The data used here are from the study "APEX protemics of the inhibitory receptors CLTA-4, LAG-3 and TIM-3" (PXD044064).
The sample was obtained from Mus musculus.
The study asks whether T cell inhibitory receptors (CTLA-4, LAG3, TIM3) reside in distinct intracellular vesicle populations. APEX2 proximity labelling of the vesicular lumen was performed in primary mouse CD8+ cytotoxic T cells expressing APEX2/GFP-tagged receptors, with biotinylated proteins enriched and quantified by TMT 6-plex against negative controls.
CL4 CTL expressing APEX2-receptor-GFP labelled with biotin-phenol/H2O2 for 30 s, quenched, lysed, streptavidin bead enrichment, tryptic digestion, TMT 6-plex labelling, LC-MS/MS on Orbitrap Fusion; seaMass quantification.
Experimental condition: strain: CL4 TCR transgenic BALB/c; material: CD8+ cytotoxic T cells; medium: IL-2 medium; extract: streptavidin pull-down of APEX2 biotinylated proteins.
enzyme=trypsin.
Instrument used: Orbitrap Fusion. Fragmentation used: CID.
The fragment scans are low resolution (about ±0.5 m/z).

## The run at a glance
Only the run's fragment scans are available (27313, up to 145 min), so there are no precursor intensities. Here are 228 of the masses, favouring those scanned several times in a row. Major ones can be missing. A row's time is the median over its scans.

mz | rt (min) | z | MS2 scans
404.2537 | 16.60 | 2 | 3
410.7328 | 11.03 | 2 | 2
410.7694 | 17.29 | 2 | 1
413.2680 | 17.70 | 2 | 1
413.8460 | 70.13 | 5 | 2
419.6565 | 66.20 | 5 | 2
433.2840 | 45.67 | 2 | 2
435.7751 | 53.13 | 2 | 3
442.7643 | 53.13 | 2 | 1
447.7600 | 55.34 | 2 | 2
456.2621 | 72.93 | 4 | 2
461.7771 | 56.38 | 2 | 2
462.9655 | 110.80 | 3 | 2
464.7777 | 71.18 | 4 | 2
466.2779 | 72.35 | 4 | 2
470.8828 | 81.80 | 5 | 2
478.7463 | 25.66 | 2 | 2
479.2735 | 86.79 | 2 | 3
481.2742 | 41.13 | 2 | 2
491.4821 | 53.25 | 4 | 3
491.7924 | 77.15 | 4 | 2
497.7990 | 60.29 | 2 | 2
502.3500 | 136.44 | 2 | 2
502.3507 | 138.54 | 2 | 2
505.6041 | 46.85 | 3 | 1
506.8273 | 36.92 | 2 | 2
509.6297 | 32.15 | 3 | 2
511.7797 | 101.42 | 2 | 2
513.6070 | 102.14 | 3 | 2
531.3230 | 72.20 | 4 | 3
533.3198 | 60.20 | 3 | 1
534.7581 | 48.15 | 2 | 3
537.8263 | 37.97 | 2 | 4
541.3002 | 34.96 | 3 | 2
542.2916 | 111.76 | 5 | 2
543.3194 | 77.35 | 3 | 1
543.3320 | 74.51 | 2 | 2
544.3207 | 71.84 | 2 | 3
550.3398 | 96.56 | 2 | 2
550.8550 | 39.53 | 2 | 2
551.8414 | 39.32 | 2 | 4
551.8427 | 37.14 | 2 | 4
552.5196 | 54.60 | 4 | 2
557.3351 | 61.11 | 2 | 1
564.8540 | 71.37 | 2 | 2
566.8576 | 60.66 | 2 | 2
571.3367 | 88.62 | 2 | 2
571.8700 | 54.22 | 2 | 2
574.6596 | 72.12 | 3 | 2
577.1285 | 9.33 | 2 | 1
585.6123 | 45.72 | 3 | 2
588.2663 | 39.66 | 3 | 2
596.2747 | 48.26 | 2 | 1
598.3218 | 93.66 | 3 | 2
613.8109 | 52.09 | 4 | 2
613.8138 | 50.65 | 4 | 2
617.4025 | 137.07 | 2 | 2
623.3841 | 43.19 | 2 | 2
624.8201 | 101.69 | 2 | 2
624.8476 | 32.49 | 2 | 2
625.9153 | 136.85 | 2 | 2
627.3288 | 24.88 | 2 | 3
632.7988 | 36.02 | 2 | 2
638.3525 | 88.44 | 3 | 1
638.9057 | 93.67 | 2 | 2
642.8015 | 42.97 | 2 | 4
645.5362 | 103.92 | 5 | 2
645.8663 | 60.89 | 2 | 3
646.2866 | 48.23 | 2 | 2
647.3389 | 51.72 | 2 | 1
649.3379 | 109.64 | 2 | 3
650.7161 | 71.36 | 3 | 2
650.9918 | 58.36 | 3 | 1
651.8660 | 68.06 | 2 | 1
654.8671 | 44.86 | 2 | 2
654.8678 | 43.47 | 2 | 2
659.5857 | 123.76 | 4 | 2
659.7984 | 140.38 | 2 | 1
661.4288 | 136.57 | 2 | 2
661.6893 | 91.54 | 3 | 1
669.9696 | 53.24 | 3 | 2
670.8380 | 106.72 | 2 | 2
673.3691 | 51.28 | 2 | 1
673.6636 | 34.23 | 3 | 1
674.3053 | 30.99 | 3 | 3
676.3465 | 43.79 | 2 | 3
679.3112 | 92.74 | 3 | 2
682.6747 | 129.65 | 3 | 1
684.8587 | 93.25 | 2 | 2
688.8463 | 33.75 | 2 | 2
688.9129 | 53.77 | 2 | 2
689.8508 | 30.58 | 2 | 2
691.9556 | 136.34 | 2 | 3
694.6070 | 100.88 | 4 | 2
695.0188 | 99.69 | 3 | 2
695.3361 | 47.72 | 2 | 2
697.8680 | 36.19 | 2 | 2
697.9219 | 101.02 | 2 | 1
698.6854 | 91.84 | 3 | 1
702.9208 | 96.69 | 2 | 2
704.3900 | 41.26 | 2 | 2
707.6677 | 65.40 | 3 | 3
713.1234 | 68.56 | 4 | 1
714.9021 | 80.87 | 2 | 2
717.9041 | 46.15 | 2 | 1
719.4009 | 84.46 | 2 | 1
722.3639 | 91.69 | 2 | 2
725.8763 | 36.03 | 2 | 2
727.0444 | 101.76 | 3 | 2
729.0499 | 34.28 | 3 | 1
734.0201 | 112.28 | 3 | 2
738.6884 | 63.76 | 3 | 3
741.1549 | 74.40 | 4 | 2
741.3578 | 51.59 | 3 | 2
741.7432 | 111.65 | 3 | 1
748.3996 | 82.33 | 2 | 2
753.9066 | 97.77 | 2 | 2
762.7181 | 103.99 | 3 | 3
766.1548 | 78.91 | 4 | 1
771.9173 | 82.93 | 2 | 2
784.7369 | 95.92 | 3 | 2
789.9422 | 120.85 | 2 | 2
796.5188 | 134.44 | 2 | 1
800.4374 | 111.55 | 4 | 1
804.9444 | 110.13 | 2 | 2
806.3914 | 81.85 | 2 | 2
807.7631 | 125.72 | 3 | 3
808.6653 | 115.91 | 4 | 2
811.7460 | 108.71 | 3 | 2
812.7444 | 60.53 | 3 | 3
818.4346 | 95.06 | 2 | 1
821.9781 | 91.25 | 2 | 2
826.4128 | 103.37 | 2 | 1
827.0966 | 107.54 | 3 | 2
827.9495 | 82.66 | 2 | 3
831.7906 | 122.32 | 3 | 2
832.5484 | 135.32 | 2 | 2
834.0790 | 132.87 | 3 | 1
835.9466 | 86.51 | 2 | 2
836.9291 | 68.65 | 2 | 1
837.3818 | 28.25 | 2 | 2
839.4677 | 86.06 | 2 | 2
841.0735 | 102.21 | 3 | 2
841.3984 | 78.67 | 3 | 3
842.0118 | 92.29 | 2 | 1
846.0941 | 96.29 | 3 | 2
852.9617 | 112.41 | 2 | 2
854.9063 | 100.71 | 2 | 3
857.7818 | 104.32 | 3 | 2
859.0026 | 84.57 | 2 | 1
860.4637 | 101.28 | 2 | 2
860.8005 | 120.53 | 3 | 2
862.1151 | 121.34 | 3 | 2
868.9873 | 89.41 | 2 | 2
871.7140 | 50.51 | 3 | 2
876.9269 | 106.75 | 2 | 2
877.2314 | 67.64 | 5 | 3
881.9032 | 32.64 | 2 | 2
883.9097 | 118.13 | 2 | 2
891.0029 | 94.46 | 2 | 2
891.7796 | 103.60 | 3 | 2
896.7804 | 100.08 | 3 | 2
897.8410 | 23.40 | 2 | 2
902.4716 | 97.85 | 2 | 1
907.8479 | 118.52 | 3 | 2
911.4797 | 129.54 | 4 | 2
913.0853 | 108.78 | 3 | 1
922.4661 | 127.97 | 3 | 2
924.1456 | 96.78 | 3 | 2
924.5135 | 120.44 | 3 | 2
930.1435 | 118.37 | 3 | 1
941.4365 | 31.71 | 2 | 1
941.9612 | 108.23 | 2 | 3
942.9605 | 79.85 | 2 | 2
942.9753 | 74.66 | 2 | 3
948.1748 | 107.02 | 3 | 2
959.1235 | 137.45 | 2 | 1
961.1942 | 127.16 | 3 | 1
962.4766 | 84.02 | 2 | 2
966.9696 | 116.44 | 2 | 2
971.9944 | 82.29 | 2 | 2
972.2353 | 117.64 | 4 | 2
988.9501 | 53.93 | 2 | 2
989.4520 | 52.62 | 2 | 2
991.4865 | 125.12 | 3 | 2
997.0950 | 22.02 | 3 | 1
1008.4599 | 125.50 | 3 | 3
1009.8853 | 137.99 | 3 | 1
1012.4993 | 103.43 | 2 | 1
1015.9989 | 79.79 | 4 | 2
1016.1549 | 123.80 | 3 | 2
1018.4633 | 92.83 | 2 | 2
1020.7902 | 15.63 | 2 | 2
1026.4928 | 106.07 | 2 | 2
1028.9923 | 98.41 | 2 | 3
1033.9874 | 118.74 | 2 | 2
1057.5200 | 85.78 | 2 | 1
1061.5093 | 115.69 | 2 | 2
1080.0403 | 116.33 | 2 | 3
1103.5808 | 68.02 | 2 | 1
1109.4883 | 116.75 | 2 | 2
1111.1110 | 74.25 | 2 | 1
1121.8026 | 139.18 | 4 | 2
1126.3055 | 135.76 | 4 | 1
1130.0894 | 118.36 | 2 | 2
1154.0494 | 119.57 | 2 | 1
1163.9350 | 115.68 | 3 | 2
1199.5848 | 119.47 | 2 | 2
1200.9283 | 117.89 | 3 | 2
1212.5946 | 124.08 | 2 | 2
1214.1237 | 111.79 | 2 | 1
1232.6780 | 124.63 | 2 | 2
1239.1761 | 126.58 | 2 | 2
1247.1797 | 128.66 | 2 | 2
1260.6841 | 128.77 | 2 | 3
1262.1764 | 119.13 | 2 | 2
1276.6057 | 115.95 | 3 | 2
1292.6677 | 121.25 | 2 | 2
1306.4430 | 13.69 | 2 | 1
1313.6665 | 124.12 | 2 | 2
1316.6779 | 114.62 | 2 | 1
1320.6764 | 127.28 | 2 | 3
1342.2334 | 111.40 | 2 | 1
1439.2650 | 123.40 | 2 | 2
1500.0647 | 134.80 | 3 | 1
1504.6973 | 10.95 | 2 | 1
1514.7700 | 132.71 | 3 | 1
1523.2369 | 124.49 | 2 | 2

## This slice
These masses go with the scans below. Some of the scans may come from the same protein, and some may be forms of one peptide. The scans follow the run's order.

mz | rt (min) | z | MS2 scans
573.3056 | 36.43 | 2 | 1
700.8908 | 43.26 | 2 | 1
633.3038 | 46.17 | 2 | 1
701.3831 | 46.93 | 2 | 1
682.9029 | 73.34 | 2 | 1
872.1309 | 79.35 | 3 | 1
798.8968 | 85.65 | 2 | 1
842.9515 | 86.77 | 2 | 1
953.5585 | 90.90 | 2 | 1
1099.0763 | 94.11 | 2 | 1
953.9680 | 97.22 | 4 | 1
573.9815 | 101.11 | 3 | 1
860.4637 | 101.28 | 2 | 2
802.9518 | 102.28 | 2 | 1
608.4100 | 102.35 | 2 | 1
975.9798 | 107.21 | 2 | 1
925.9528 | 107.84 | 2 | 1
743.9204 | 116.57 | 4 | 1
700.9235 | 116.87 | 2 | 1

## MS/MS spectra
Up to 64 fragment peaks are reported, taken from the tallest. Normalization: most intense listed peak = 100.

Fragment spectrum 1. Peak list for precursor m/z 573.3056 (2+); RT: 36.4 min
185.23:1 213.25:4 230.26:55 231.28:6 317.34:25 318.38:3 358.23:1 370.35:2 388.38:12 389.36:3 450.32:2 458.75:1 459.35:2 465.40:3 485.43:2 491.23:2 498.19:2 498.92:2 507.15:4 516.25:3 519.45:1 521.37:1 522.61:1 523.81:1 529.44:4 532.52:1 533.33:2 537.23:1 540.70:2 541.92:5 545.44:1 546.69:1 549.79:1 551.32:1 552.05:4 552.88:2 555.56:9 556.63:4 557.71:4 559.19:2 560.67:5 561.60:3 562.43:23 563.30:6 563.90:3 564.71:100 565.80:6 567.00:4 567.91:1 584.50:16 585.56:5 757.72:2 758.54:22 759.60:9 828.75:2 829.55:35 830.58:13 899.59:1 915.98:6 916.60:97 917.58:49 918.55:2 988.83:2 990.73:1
Peak annotations: y2 +PN at 230.26; y4 +AS at 388.38; y6 +PV at 584.50; y9 +SSA at 829.55; b4 at 562.43; b6 +PV at 758.54; b8 +AS at 916.60; y2-NH3 at 213.25; b1 or y3 at 317.34; p-H2O 2+ at 564.71; y4 13C at 389.36; b4 13C at 563.30; y6 13C at 585.56; b6 13C at 759.60; y9 13C at 830.58; b8 13C at 917.58
Likeliest peptide: (+229.16)-SSSAPVASPN
Estimated confidence: very strong, 98%
Protein: Pyruvate carboxylase, mitochondrial (Pc, Q05920)

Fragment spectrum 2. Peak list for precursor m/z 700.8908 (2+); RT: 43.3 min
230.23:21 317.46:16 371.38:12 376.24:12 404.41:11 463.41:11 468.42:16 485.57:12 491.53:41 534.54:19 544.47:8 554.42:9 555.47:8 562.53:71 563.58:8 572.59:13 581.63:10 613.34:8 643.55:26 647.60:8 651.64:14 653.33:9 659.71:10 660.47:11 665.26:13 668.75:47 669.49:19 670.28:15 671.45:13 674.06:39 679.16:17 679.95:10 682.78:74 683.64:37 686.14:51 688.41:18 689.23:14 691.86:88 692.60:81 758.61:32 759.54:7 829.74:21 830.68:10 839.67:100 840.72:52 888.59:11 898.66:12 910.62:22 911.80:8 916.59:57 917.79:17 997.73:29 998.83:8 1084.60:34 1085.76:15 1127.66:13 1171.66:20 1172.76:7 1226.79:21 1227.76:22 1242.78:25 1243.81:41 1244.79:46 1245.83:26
Compared with scan 1, the neutral mass is about 255.17 Da heavier. Recurring here: that scan's b4, b6 and b8. Shifted by that mass: scan 1's y2 to 485.57 (y4 here), y4 to 643.55 (y6 here), y6 to 839.67 (y8 here), y9 to 1084.60 (y11 here).
Peak annotations: y4 at 485.57; y5 +S at 572.59; y6 +A at 643.55; y8 +PV at 839.67; y9 +A at 910.62; y10 +S at 997.73; y11 +S at 1084.60; b1 +(+229.16)-S at 317.46; b2 +S at 404.41; b3 +S at 491.53; b4 +A at 562.53; b5 +P at 659.71; b6 +V at 758.61; b7 +A at 829.74; b8 +S at 916.59; b10 +PN at 1127.66; b11 +V at 1226.79; y3-NH3 at 371.38; y4-NH3 at 468.42; y5-H2O at 554.42; b4-H2O at 544.47; b8-H2O at 898.66; a2 at 376.24; a3 at 463.41; a4 at 534.54; p-H2O 2+ at 691.86; b4 13C at 563.58; b6 13C at 759.54; b7 13C at 830.68; y8 13C at 840.72; y9 13C at 911.80; b8 13C at 917.79; y10 13C at 998.83; y11 13C at 1085.76
Likeliest peptide: (+229.16)-SSSAPVASPNVR
Estimated confidence: very strong, 99%
Protein: Pyruvate carboxylase, mitochondrial (Pc, Q05920)

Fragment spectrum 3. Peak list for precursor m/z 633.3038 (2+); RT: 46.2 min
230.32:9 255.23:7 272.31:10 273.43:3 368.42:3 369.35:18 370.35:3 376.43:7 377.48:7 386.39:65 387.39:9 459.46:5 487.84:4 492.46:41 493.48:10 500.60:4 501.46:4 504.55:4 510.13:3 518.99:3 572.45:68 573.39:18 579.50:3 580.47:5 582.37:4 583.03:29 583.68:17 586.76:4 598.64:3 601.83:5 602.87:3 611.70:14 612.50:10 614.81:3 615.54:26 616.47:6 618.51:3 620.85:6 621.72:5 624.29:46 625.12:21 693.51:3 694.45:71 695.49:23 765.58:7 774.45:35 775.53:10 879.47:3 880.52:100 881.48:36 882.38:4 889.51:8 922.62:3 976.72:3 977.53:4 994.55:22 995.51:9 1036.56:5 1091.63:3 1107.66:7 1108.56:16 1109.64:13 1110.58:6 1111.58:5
Peak annotations: y2 +PR at 272.31; y3 +N at 386.39; y5 +AD at 572.45; y7 +SD at 774.45; y8 +D at 889.51; b2 +(+229.16)-FD at 492.46; b3 +S at 579.50; b4 +D at 694.45; b5 +A at 765.58; b6 +D at 880.52; b7 +N at 994.55; b8 +P at 1091.63; y2-NH3 at 255.23; y3-H2O at 368.42; y3-NH3 at 369.35; b7-NH3 at 977.53; p-H2O 2+ at 624.29; y3-NH3 13C at 370.35; y3 13C at 387.39; b2 13C at 493.48; y5 13C at 573.39; b4 13C at 695.49; y7 13C at 775.53; b6 13C at 881.48; b7 13C at 995.51
Likeliest peptide: (+229.16)-FDSDADNPR
Estimated confidence: very strong, 99%
Protein: H-2 class I histocompatibility antigen, K-D alpha chain (H2-K1, P01902)

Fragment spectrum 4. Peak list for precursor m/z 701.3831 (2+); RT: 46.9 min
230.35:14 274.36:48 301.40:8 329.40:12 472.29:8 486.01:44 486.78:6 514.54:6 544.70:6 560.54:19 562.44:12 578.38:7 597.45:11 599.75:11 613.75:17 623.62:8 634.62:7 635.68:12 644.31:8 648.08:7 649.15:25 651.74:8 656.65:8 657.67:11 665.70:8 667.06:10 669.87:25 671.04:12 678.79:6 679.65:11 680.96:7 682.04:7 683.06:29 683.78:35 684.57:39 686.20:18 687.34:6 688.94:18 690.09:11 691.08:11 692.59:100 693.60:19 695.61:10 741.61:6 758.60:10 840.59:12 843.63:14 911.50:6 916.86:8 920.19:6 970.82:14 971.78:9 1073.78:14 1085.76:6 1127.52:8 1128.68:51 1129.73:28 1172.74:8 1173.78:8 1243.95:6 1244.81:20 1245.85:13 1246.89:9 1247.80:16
Relative to scan 2, the neutral mass is about 0.98 Da heavier. Shared peaks include scan 2's b4, b6 and y4.
Peak annotations: y2 +VR at 274.36; y4 +PN(+0.98) at 486.01; y6 +AS at 644.31; y8 +PV at 840.59; y9 +A at 911.50; y11 +SS at 1085.76; b4 at 562.44; b6 +PV at 758.60; b10 at 1128.68; p-H2O 2+ at 692.59; b10 13C at 1129.73
Likeliest peptide: (+229.16)-SSSAPVASPN(+0.98)VR
Estimated confidence: very strong, 98%
Protein: Pyruvate carboxylase, mitochondrial (Pc, Q05920)

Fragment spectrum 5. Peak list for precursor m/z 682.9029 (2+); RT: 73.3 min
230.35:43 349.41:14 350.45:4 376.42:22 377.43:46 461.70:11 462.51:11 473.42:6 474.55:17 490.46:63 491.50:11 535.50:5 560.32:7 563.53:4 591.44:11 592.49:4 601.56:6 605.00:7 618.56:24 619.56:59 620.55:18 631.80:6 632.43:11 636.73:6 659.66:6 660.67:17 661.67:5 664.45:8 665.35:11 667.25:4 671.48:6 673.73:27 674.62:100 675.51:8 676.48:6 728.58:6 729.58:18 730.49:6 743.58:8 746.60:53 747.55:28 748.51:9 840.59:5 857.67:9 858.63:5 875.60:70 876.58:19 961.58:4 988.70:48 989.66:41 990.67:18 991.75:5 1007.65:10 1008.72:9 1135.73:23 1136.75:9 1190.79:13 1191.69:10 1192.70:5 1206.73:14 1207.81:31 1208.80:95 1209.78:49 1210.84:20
Peak annotations: y1 +K(+229.16) at 376.42; y3 +QN at 618.56; y4 +Q at 746.60; y5 +E at 875.60; y6 +L at 988.70; b1 +(+229.16)-F at 377.43; b3 +LE at 619.56; y4-H2O at 728.58; a1 at 349.41; a3 at 591.44; a6 at 961.58; y2 or b2 at 490.46; b4-H2O or y4-NH3 at 729.58; b5-H2O or y5-H2O at 857.67; b3 13C at 620.55; y5 13C at 876.58
Likeliest peptide: (+229.16)-FLEQQNK(+229.16)
Estimated confidence: moderate, 75%
Protein: Keratin, type II cytoskeletal 6A (KRT6A, P02538, Homo sapiens) (or a close relative), a common contaminant, if the peptide is right

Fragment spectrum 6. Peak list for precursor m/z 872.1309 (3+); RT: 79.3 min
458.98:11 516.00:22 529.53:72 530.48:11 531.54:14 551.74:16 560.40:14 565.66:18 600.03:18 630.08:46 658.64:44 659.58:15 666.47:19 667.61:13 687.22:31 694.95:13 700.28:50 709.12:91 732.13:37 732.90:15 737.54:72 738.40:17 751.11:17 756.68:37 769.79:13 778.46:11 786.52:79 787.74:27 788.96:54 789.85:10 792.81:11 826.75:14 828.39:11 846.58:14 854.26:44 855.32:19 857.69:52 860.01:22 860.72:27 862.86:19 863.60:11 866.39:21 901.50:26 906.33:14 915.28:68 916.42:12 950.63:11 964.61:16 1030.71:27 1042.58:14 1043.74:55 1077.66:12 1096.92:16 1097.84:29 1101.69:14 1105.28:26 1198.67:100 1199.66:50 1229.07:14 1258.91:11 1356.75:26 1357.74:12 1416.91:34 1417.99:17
Peak annotations: y5 at 529.53; y8 +GAE at 786.52; y9 +D at 901.50; y11 +AE at 1101.69; y12 +P at 1198.67; y12 2+ at 600.03; y14 +GT at 1356.75; b4 2+ at 458.98; b5 +N at 1030.71; b6 2+ +V at 565.66; b7 +E at 1258.91; b7 2+ at 630.08; b9 +GT at 1416.91; b9 2+ at 709.12; b12 2+ +PAE at 857.69; b13 2+ +D at 915.28; b16 2+ +GAE at 1043.74; y10 2+ or b5 2+ at 516.00; b8 2+ or y6 at 658.64; p-H2O 3+ at 866.39; y5 13C at 530.48; y12 13C at 1199.66; y14 13C at 1357.74; b9 13C at 1417.99
Likeliest peptide: (+229.16)-IK(+229.16)SENVEGTPAEDGAEPGSLR
Estimated confidence: very strong, 99%
Protein: DNA topoisomerase 2-alpha (Top2a, Q01320)

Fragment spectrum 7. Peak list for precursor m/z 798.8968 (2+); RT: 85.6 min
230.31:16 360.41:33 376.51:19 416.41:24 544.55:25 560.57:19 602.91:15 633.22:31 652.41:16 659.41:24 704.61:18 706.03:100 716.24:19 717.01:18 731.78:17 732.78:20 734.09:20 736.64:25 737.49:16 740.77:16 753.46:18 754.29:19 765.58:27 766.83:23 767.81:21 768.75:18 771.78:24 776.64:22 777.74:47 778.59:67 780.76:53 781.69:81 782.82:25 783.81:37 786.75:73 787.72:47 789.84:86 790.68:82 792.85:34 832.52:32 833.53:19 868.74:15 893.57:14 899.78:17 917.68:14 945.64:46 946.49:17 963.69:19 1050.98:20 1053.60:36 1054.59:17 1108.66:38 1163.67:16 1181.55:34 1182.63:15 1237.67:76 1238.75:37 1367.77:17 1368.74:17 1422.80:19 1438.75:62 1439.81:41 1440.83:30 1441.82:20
Peak annotations: y3 +GQR at 360.41; y5 +YE at 652.41; y6 +L at 765.58; y7 +Q at 893.57; y8 +C(+57.02) at 1053.60; y9 +Q at 1181.55; b1 +(+229.16)-W at 416.41; b2 +Q at 544.55; b3 +C(+57.02) at 704.61; b4 +Q at 832.52; b5 +L at 945.64; b6 +Y at 1108.66; b7 +E at 1237.67; b9 +GQ at 1422.80; y9-H2O at 1163.67; p-H2O 2+ at 789.84; b4 13C at 833.53; b5 13C at 946.49; y8 13C at 1054.59; y9 13C at 1182.63; b7 13C at 1238.75
Likeliest peptide: (+229.16)-WQC(+57.02)QLYEGQR
Estimated confidence: very strong, 99%
Protein: Lymphocyte activation gene 3 protein (Lag3, Q61790)

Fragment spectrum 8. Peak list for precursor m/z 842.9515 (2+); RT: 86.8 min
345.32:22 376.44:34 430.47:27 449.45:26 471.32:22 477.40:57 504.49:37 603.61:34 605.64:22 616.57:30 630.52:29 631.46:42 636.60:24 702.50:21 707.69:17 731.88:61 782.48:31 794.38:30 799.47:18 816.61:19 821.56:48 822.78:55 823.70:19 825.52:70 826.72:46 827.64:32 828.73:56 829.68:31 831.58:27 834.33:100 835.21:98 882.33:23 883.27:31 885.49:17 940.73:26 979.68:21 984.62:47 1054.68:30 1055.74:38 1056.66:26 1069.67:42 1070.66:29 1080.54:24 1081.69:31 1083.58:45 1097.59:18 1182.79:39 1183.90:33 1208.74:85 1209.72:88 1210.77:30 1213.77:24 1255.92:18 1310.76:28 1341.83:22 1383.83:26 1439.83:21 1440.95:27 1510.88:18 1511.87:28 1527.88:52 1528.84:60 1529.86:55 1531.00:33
Peak annotations: y5 at 616.57; y9 at 1054.68; y11 +PG at 1208.74; b2 +(+229.16)-SC(+57.02) at 477.40; b4 +PG at 631.46; b7 +PVL at 940.73; b8 +E at 1069.67; b9 +I at 1182.79; b10 +Q at 1310.76; b11 +E at 1439.83; b12 +A at 1510.88; a2 at 449.45; p-H2O 2+ at 834.33; b8 13C at 1070.66; b9 13C at 1183.90
Likeliest peptide: (+229.16)-SC(+57.02)PGPVLEIQEAR
Estimated confidence: very strong, 99%
Protein: Lymphocyte activation gene 3 protein (Lag3, Q61790)

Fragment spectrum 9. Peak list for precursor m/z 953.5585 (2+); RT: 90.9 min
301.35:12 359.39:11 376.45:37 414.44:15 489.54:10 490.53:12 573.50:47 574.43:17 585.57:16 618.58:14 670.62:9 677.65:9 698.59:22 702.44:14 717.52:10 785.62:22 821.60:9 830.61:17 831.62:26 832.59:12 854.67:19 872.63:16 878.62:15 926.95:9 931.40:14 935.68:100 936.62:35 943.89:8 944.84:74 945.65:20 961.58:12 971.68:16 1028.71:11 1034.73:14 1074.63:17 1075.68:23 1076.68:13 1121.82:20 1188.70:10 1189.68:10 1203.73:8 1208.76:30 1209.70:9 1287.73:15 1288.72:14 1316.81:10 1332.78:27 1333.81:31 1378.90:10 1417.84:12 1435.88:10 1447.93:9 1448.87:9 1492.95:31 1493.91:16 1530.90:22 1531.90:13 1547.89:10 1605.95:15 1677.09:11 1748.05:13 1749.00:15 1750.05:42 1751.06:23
Peak annotations: y1 +K(+229.16) at 376.45; y2 +I at 489.54; y4 +ST at 677.65; y6 +GS at 821.60; y7 +G at 878.62; y8 +G at 935.68; y9 +V at 1034.73; y10 +S at 1121.82; y11 +S at 1208.76; y13 +GL at 1378.90; y14 +G at 1435.88; y15 +G at 1492.95; y16 +I at 1605.95; b1 +(+229.16)-A at 301.35; b2 +I at 414.44; b5 +GGG at 585.57; b6 +L at 698.59; b7 +S at 785.62; b8 +S at 872.63; b9 +V at 971.68; b10 +G at 1028.71; b14 at 1316.81; b15 +T at 1417.84; b16 +I at 1530.90; y1-NH3 at 359.39; y3-NH3 at 573.50; b8-H2O at 854.67; a6 at 670.62; p-H2O 2+ at 944.84; y3-NH3 13C at 574.43; y8 13C at 936.62; y11 13C at 1209.70; y15 13C at 1493.91; b16 13C at 1531.90
Likeliest peptide: (+229.16)-AIGGGLSSVGGGSSTIK(+229.16)
Estimated confidence: very strong, 99%
Protein: Keratin, type II cytoskeletal 6A (KRT6A, P02538, Homo sapiens) (or a close relative), a common contaminant

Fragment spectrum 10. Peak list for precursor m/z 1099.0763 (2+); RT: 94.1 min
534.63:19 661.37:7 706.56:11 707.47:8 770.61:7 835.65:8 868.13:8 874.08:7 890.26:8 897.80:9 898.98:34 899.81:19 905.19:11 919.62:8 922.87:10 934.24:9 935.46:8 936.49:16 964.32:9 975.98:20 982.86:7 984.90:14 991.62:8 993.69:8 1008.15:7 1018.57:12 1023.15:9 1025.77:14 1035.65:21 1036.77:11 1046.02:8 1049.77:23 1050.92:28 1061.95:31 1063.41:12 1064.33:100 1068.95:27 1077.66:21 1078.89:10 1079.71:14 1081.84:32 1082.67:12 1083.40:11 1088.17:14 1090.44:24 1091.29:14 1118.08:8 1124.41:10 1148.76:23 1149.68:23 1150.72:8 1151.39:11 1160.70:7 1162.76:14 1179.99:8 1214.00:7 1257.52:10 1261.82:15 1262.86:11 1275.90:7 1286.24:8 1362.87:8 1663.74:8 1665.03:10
Peak annotations: y5 at 706.56; y6 +E at 835.65; y7 +T at 936.49; y8 +L at 1049.77; y9 +I at 1162.76; y10 +L at 1275.90; b4 at 661.37; b7 +C(+57.02)TL at 1035.65; b8 +I at 1148.76; b9 +L at 1261.82; b10 +T at 1362.87; y7-NH3 at 919.62; b7-NH3 at 1018.57; p-H2O 2+ at 1090.44; b7 13C at 1036.77; b9 13C at 1262.86
Likeliest peptide: (+229.16)-NSTEC(+57.02)TLILTEGDSAK(+229.16)
Estimated confidence: very strong, 99%
Protein: DNA topoisomerase 2-alpha (Top2a, Q01320)

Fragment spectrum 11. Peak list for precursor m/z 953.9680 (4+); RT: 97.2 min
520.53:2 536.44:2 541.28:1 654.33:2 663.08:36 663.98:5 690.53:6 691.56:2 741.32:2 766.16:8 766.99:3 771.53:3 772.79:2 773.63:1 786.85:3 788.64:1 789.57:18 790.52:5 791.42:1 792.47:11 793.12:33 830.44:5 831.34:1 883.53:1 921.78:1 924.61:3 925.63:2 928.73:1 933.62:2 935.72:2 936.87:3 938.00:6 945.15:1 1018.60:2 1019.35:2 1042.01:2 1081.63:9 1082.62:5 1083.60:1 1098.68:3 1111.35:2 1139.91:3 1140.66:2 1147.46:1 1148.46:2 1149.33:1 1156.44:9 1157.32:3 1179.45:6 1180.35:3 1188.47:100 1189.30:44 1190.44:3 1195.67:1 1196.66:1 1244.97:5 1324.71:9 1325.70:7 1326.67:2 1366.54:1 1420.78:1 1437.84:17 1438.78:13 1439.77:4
Peak annotations: y3 +GSK(+229.16) at 520.53; y7 at 924.61; y18 2+ at 1111.35; y19 2+ +G at 1139.91; y20 2+ +P at 1188.47; y20 3+ at 792.47; y21 2+ +I at 1244.97; b6 at 789.57; b8 +YE at 1081.63; b10 +NE at 1324.71; b10 2+ at 663.08; b11 +I at 1437.84; b6-H2O at 771.53; b6 13C at 790.52; y7 13C at 925.63; b10 13C at 1325.70; b11 13C at 1438.78
Likeliest peptide: (+229.16)-SGNSDVYENEIPGGQYTNLHFQAHSM(+15.99)GLGSK(+229.16) selected as M+1
Estimated confidence: moderate, 65%
Alternatives: (+229.16)-SGNSDVYEN(+0.98)EIPGGQYTNLHFQAHSM(+15.99)GLGSK(+229.16) [very weak, 10%]; (+229.16)-SGNSDVYENEIPGGQ(+0.98)YTNLHFQAHSM(+15.99)GLGSK(+229.16) [very weak, 10%]
Protein: Pyruvate carboxylase, mitochondrial (Pc, Q05920), if the peptide is right

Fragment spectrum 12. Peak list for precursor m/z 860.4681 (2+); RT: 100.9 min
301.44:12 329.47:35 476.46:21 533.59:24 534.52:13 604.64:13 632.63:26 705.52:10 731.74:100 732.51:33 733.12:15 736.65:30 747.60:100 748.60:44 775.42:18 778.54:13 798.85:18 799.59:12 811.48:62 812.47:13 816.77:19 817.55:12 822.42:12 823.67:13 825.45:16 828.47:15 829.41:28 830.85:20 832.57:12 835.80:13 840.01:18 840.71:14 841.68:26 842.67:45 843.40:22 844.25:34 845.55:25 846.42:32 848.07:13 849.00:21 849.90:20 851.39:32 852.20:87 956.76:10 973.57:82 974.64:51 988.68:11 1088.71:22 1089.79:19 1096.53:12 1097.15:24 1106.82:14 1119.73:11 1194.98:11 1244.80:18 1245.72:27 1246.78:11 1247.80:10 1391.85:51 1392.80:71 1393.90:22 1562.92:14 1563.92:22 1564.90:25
Peak annotations: y9 at 973.57; y10 +D at 1088.71; y12 +GV at 1244.80; y13 +F at 1391.85; b1 +(+229.16)-V at 329.47; b2 +F at 476.46; b3 +G at 533.59; b4 +V at 632.63; b5 +D at 747.60; b9 at 1119.73; y8-H2O at 840.71; y8-NH3 at 841.68; b8-H2O at 988.68; a1 at 301.44; a4 at 604.64; p-H2O 2+ at 851.39; b5 13C at 748.60; y9 13C at 974.64; y10 13C at 1089.79
Likeliest peptide: (+229.16)-VFGVDDGSLQQVAR
Estimated confidence: very strong, 99%
Protein: a variant or close relative of Immunity-related GTPase family M protein 3 (Igtp, Q9DCE9)

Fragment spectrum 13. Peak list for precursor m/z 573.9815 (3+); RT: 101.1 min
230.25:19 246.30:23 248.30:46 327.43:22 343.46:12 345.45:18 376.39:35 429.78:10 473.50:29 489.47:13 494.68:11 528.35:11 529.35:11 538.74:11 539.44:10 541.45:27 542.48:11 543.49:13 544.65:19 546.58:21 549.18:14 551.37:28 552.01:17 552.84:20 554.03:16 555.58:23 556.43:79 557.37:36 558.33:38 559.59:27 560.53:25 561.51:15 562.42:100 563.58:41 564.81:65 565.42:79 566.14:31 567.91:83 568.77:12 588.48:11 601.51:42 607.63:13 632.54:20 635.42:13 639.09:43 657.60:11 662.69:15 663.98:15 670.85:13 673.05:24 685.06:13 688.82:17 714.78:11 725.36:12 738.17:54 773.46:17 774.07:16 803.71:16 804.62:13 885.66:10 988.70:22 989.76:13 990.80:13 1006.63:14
Peak annotations: y2 +AR at 246.30; y3 +V at 345.45; y4 +Q at 473.50; y5 +Q at 601.51; y8 2+ +GSL at 429.78; b4 at 632.54; b8 at 1006.63; b11 2+ +LQQ at 688.82; b12 2+ +V at 738.17; b13 2+ +A at 773.46; y3-H2O at 327.43
Likeliest peptide: (+229.16)-VFGVDDGSLQQVAR
Estimated confidence: strong, 90%
Protein: a variant or close relative of Immunity-related GTPase family M protein 3 (Igtp, Q9DCE9)

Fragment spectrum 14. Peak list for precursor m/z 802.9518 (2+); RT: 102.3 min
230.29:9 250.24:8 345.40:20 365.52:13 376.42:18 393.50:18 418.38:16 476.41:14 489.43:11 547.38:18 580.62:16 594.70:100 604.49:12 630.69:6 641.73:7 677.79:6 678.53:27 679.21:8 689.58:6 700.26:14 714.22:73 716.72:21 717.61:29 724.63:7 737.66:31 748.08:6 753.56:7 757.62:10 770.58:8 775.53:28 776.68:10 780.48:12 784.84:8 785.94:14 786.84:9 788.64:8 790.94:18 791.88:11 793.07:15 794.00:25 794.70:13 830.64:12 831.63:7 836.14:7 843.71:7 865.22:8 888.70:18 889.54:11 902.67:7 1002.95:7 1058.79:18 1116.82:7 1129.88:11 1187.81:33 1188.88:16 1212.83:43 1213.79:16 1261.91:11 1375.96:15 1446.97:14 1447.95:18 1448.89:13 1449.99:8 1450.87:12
Peak annotations: y2 +AC(+57.02) at 250.24; y4 +PA at 418.38; y5 +K(+229.16) at 775.53; y6 +L at 888.70; y8 +GL at 1058.79; y9 +A at 1129.88; b1 +(+229.16)-D at 345.40; b2 +M at 476.41; b3 +A at 547.38; b4 +G at 604.49; b5 +L at 717.61; b6 +L at 830.64; b7 +K(+229.16) at 1187.81; b7 2+ at 594.70; b9 2+ +PA at 678.53; b10 2+ +A at 714.22; a5 at 689.58; p-H2O 2+ at 794.00; y5 13C at 776.68; b6 13C at 831.63; y6 13C at 889.54; b7 13C at 1188.88
Likeliest peptide: (+229.16)-DMAGLLK(+229.16)PAAC(+57.02)
Estimated confidence: very strong, 99%
Protein: Pyruvate carboxylase, mitochondrial (Pc, Q05920)

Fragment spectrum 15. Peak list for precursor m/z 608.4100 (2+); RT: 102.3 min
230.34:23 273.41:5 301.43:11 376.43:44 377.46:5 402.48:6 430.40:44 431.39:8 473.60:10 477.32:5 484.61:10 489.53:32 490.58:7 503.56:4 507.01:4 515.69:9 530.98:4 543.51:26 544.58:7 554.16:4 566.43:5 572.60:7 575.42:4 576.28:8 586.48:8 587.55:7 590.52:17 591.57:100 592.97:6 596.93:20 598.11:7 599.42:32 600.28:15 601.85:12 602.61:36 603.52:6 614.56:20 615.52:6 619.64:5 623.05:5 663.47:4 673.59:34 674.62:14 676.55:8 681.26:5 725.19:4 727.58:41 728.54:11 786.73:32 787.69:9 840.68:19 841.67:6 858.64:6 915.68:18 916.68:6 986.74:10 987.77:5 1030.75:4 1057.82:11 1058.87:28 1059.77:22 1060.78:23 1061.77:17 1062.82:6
Peak annotations: y1 +K(+229.16) at 376.43; y2 +L at 489.53; y3 +L at 602.61; y4 +A at 673.59; y6 +LE at 915.68; b1 +(+229.16)-A at 301.43; b3 +LE at 543.51; b4 +A at 614.56; b5 +L at 727.58; b6 +L at 840.68; a1 at 273.41; a4 at 586.48; p-H2O 2+ at 599.42; y1 13C at 377.46; y2 13C at 490.58; b3 13C at 544.58; y3 13C at 603.52; b4 13C at 615.52; y4 13C at 674.62; b5 13C at 728.54; b6 13C at 841.67; y6 13C at 916.68
Likeliest peptide: (+229.16)-ALEALLK(+229.16)
Estimated confidence: moderate, 80%
Alternatives: (+229.16)-AELALLK(+229.16) [very weak, 5%]
The peaks leave doubt about the order of one residue pair.
Protein: ATP-dependent RNA helicase DDX55 (Ddx55, Q6ZPL9), if the peptide is right

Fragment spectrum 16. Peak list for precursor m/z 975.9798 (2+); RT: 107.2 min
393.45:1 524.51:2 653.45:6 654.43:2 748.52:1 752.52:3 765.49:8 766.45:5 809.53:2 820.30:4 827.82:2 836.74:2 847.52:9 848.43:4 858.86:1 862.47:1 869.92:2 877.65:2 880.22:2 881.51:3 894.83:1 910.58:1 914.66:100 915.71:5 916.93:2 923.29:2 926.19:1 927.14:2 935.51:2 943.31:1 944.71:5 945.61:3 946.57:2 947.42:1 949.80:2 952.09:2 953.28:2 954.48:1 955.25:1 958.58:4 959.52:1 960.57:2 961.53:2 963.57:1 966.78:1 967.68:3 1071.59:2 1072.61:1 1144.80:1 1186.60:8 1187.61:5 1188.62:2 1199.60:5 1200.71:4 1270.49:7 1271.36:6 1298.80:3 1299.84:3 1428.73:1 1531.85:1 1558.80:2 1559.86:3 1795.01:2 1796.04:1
Peak annotations: y6 at 765.49; y10 at 1199.60; y11 +V at 1298.80; b3 +(+229.16)-YME at 653.45; b4 +V at 752.52; b5 +G at 809.53; b7 +YV at 1071.59; b8 +D at 1186.60; a6 at 944.71; b3 13C at 654.43; y6 13C at 766.45; b7 13C at 1072.61; b8 13C at 1187.61; y10 13C at 1200.71
Likeliest peptide: (+229.16)-YMEVGYVDNTEFVR
Estimated confidence: strong, 90%
Protein: H-2 class I histocompatibility antigen, D-D alpha chain (H2-D1, P01900)

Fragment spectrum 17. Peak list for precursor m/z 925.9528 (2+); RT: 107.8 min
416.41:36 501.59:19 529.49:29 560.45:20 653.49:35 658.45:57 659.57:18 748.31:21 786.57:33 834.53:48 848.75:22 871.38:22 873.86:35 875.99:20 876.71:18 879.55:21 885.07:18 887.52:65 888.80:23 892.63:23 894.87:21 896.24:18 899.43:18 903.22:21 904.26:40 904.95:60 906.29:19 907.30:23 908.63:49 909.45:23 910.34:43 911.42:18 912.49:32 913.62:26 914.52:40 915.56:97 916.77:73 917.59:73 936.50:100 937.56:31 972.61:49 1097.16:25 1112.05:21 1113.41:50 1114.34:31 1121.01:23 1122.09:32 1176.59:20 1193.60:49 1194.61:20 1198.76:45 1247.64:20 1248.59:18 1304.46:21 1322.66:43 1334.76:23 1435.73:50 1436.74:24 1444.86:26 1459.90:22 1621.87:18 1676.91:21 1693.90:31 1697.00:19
Peak annotations: y4 at 653.49; y6 +PE at 879.55; y7 +G at 936.50; y9 +QE at 1193.60; y10 +E at 1322.66; y11 +I at 1435.73; b1 +(+229.16)-W at 416.41; b2 +I at 529.49; b3 +E at 658.45; b4 +Q at 786.57; b5 +E at 915.56; b6 +G at 972.61; b8 +PE at 1198.76; b11 +YWE at 1676.91; y9-NH3 at 1176.59; a5 at 887.52; b3 13C at 659.57; y7 13C at 937.56; y9 13C at 1194.61; y11 13C at 1436.74
Likeliest peptide: (+229.16)-WIEQEGPEYWER
Estimated confidence: very strong, 99%
Protein: H-2 class I histocompatibility antigen, D-D alpha chain (H2-D1, P01900) (or a close relative)

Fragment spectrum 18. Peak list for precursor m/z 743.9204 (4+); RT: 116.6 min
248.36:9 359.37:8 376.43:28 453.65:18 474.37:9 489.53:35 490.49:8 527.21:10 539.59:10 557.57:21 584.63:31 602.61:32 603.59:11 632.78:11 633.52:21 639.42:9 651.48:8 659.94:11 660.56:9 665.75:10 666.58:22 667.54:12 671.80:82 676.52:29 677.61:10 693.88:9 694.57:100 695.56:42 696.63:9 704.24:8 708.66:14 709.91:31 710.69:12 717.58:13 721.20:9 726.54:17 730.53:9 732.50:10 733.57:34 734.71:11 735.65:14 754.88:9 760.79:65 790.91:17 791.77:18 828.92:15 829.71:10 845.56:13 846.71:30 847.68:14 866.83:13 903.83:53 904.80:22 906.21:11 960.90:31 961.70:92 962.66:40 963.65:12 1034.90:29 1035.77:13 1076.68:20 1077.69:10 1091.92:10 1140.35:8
Peak annotations: y1 +K(+229.16) at 376.43; y2 +I at 489.53; y3 +I at 602.61; y4 +D at 717.58; y7 2+ +VNF at 539.59; y15 2+ at 1034.90; y3-H2O at 584.63; y5-H2O at 846.71; y1-NH3 or y4 2+ at 359.37; y2 13C at 490.49; y3 13C at 603.59; y5-H2O 13C at 847.68
Likeliest peptide: (+229.16)-C(+57.02)TVSLDFIRAIARM(+31.99)VNFDIIK(+229.16)
Estimated confidence: strong, 85%
Protein: Origin recognition complex subunit 5 (Orc5, Q9WUV0)

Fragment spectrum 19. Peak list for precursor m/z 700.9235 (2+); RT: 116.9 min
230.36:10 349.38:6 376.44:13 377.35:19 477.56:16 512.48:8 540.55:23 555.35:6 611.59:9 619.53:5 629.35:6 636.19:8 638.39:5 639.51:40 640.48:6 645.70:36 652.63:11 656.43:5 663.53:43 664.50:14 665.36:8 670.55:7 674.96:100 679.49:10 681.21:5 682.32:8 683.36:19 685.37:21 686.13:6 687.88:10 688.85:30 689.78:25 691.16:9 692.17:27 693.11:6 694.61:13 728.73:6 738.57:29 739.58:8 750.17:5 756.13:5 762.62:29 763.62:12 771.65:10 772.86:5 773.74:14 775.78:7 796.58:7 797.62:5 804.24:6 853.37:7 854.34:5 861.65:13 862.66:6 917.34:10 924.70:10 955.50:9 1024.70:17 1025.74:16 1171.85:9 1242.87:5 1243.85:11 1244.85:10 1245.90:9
Peak annotations: y1 +K(+229.16) at 376.44; y2 +T at 477.56; y3 +W at 663.53; y4 +V at 762.62; y5 +V at 861.65; y6 +Y at 1024.70; b1 +(+229.16)-F at 377.35; b2 +Y at 540.55; b3 +V at 639.51; b4 +V at 738.57; b5 +W at 924.70; b6 +T at 1025.74; a1 at 349.38; a2 at 512.48; a3 at 611.59; p-H2O 2+ at 692.17; b3 13C at 640.48; y3 13C at 664.50; b4 13C at 739.58; y4 13C at 763.62; y5 13C at 862.66
Likeliest peptide: (+229.16)-FYVVWTK(+229.16)
Estimated confidence: very strong, 99%
Protein: Immunity-related GTPase family M protein 3 (Igtp, Q9DCE9) (or a close relative)

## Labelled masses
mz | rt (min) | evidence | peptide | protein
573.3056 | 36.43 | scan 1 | (+229.16)-SSSAPVASPN | Pc
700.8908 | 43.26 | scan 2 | (+229.16)-SSSAPVASPNVR | Pc
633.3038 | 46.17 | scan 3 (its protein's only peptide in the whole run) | (+229.16)-FDSDADNPR | H2-K1 (rests on one peptide)
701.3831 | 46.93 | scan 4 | (+229.16)-SSSAPVASPN(+0.98)VR | Pc
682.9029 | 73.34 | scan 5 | (+229.16)-FLEQQNK(+229.16) (uncertain) | KRT6A of Homo sapiens (or a close relative), a contaminant, if the peptide is right
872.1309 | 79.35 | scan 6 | (+229.16)-IK(+229.16)SENVEGTPAEDGAEPGSLR | Top2a
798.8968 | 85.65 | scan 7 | (+229.16)-WQC(+57.02)QLYEGQR | Lag3
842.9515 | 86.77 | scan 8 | (+229.16)-SC(+57.02)PGPVLEIQEAR | Lag3
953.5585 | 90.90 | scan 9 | (+229.16)-AIGGGLSSVGGGSSTIK(+229.16) | KRT6A of Homo sapiens (or a close relative), a contaminant
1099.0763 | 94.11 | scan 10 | (+229.16)-NSTEC(+57.02)TLILTEGDSAK(+229.16) | Top2a
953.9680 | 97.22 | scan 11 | (+229.16)-SGNSDVYENEIPGGQYTNLHFQAHSM(+15.99)GLGSK(+229.16) selected as M+1 (uncertain) | Pc, if the peptide is right
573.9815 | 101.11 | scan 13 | (+229.16)-VFGVDDGSLQQVAR | a variant or close relative of Igtp
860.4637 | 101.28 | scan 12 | (+229.16)-VFGVDDGSLQQVAR | a variant or close relative of Igtp
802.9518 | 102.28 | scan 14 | (+229.16)-DMAGLLK(+229.16)PAAC(+57.02) | Pc
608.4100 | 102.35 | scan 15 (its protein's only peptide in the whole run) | (+229.16)-ALEALLK(+229.16) (uncertain) | Ddx55, if the peptide is right (rests on one peptide)
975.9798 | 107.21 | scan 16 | (+229.16)-YMEVGYVDNTEFVR | H2-D1
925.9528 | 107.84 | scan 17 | (+229.16)-WIEQEGPEYWER | H2-D1 (or a close relative)
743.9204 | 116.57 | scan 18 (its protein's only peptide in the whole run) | (+229.16)-C(+57.02)TVSLDFIRAIARM(+31.99)VNFDIIK(+229.16) | Orc5 (rests on one peptide)
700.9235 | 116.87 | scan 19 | (+229.16)-FYVVWTK(+229.16) | Igtp (or a close relative)

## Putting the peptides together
- Scans 1, 2, 4 and 14: 3 peptides of Pyruvate carboxylase, mitochondrial (Pc, Q05920). These scans cover residues 19-30 and 742-752 of its 1178 residues. Scan 11 may belong here too.
- Scans 6 and 10: 2 peptides of DNA topoisomerase 2-alpha (Top2a, Q01320). These scans cover residues 450-465 and 1237-1257 of its 1528 residues.
- Scans 7 and 8: 2 peptides of Lymphocyte activation gene 3 protein (Lag3, Q61790). These scans cover residues 385-397 and 403-412 of its 521 residues.
- Scans 12, 13 and 19: 2 peptides of Immunity-related GTPase family M protein 3 (Igtp, Q9DCE9) or of its close relatives.
- Scans 16 and 17: 2 peptides of H-2 class I histocompatibility antigen, D-D alpha chain (H2-D1, P01900). These scans cover residues 46-59 and 75-86 of its 365 residues. 1 of the peptides could also come from a close relative.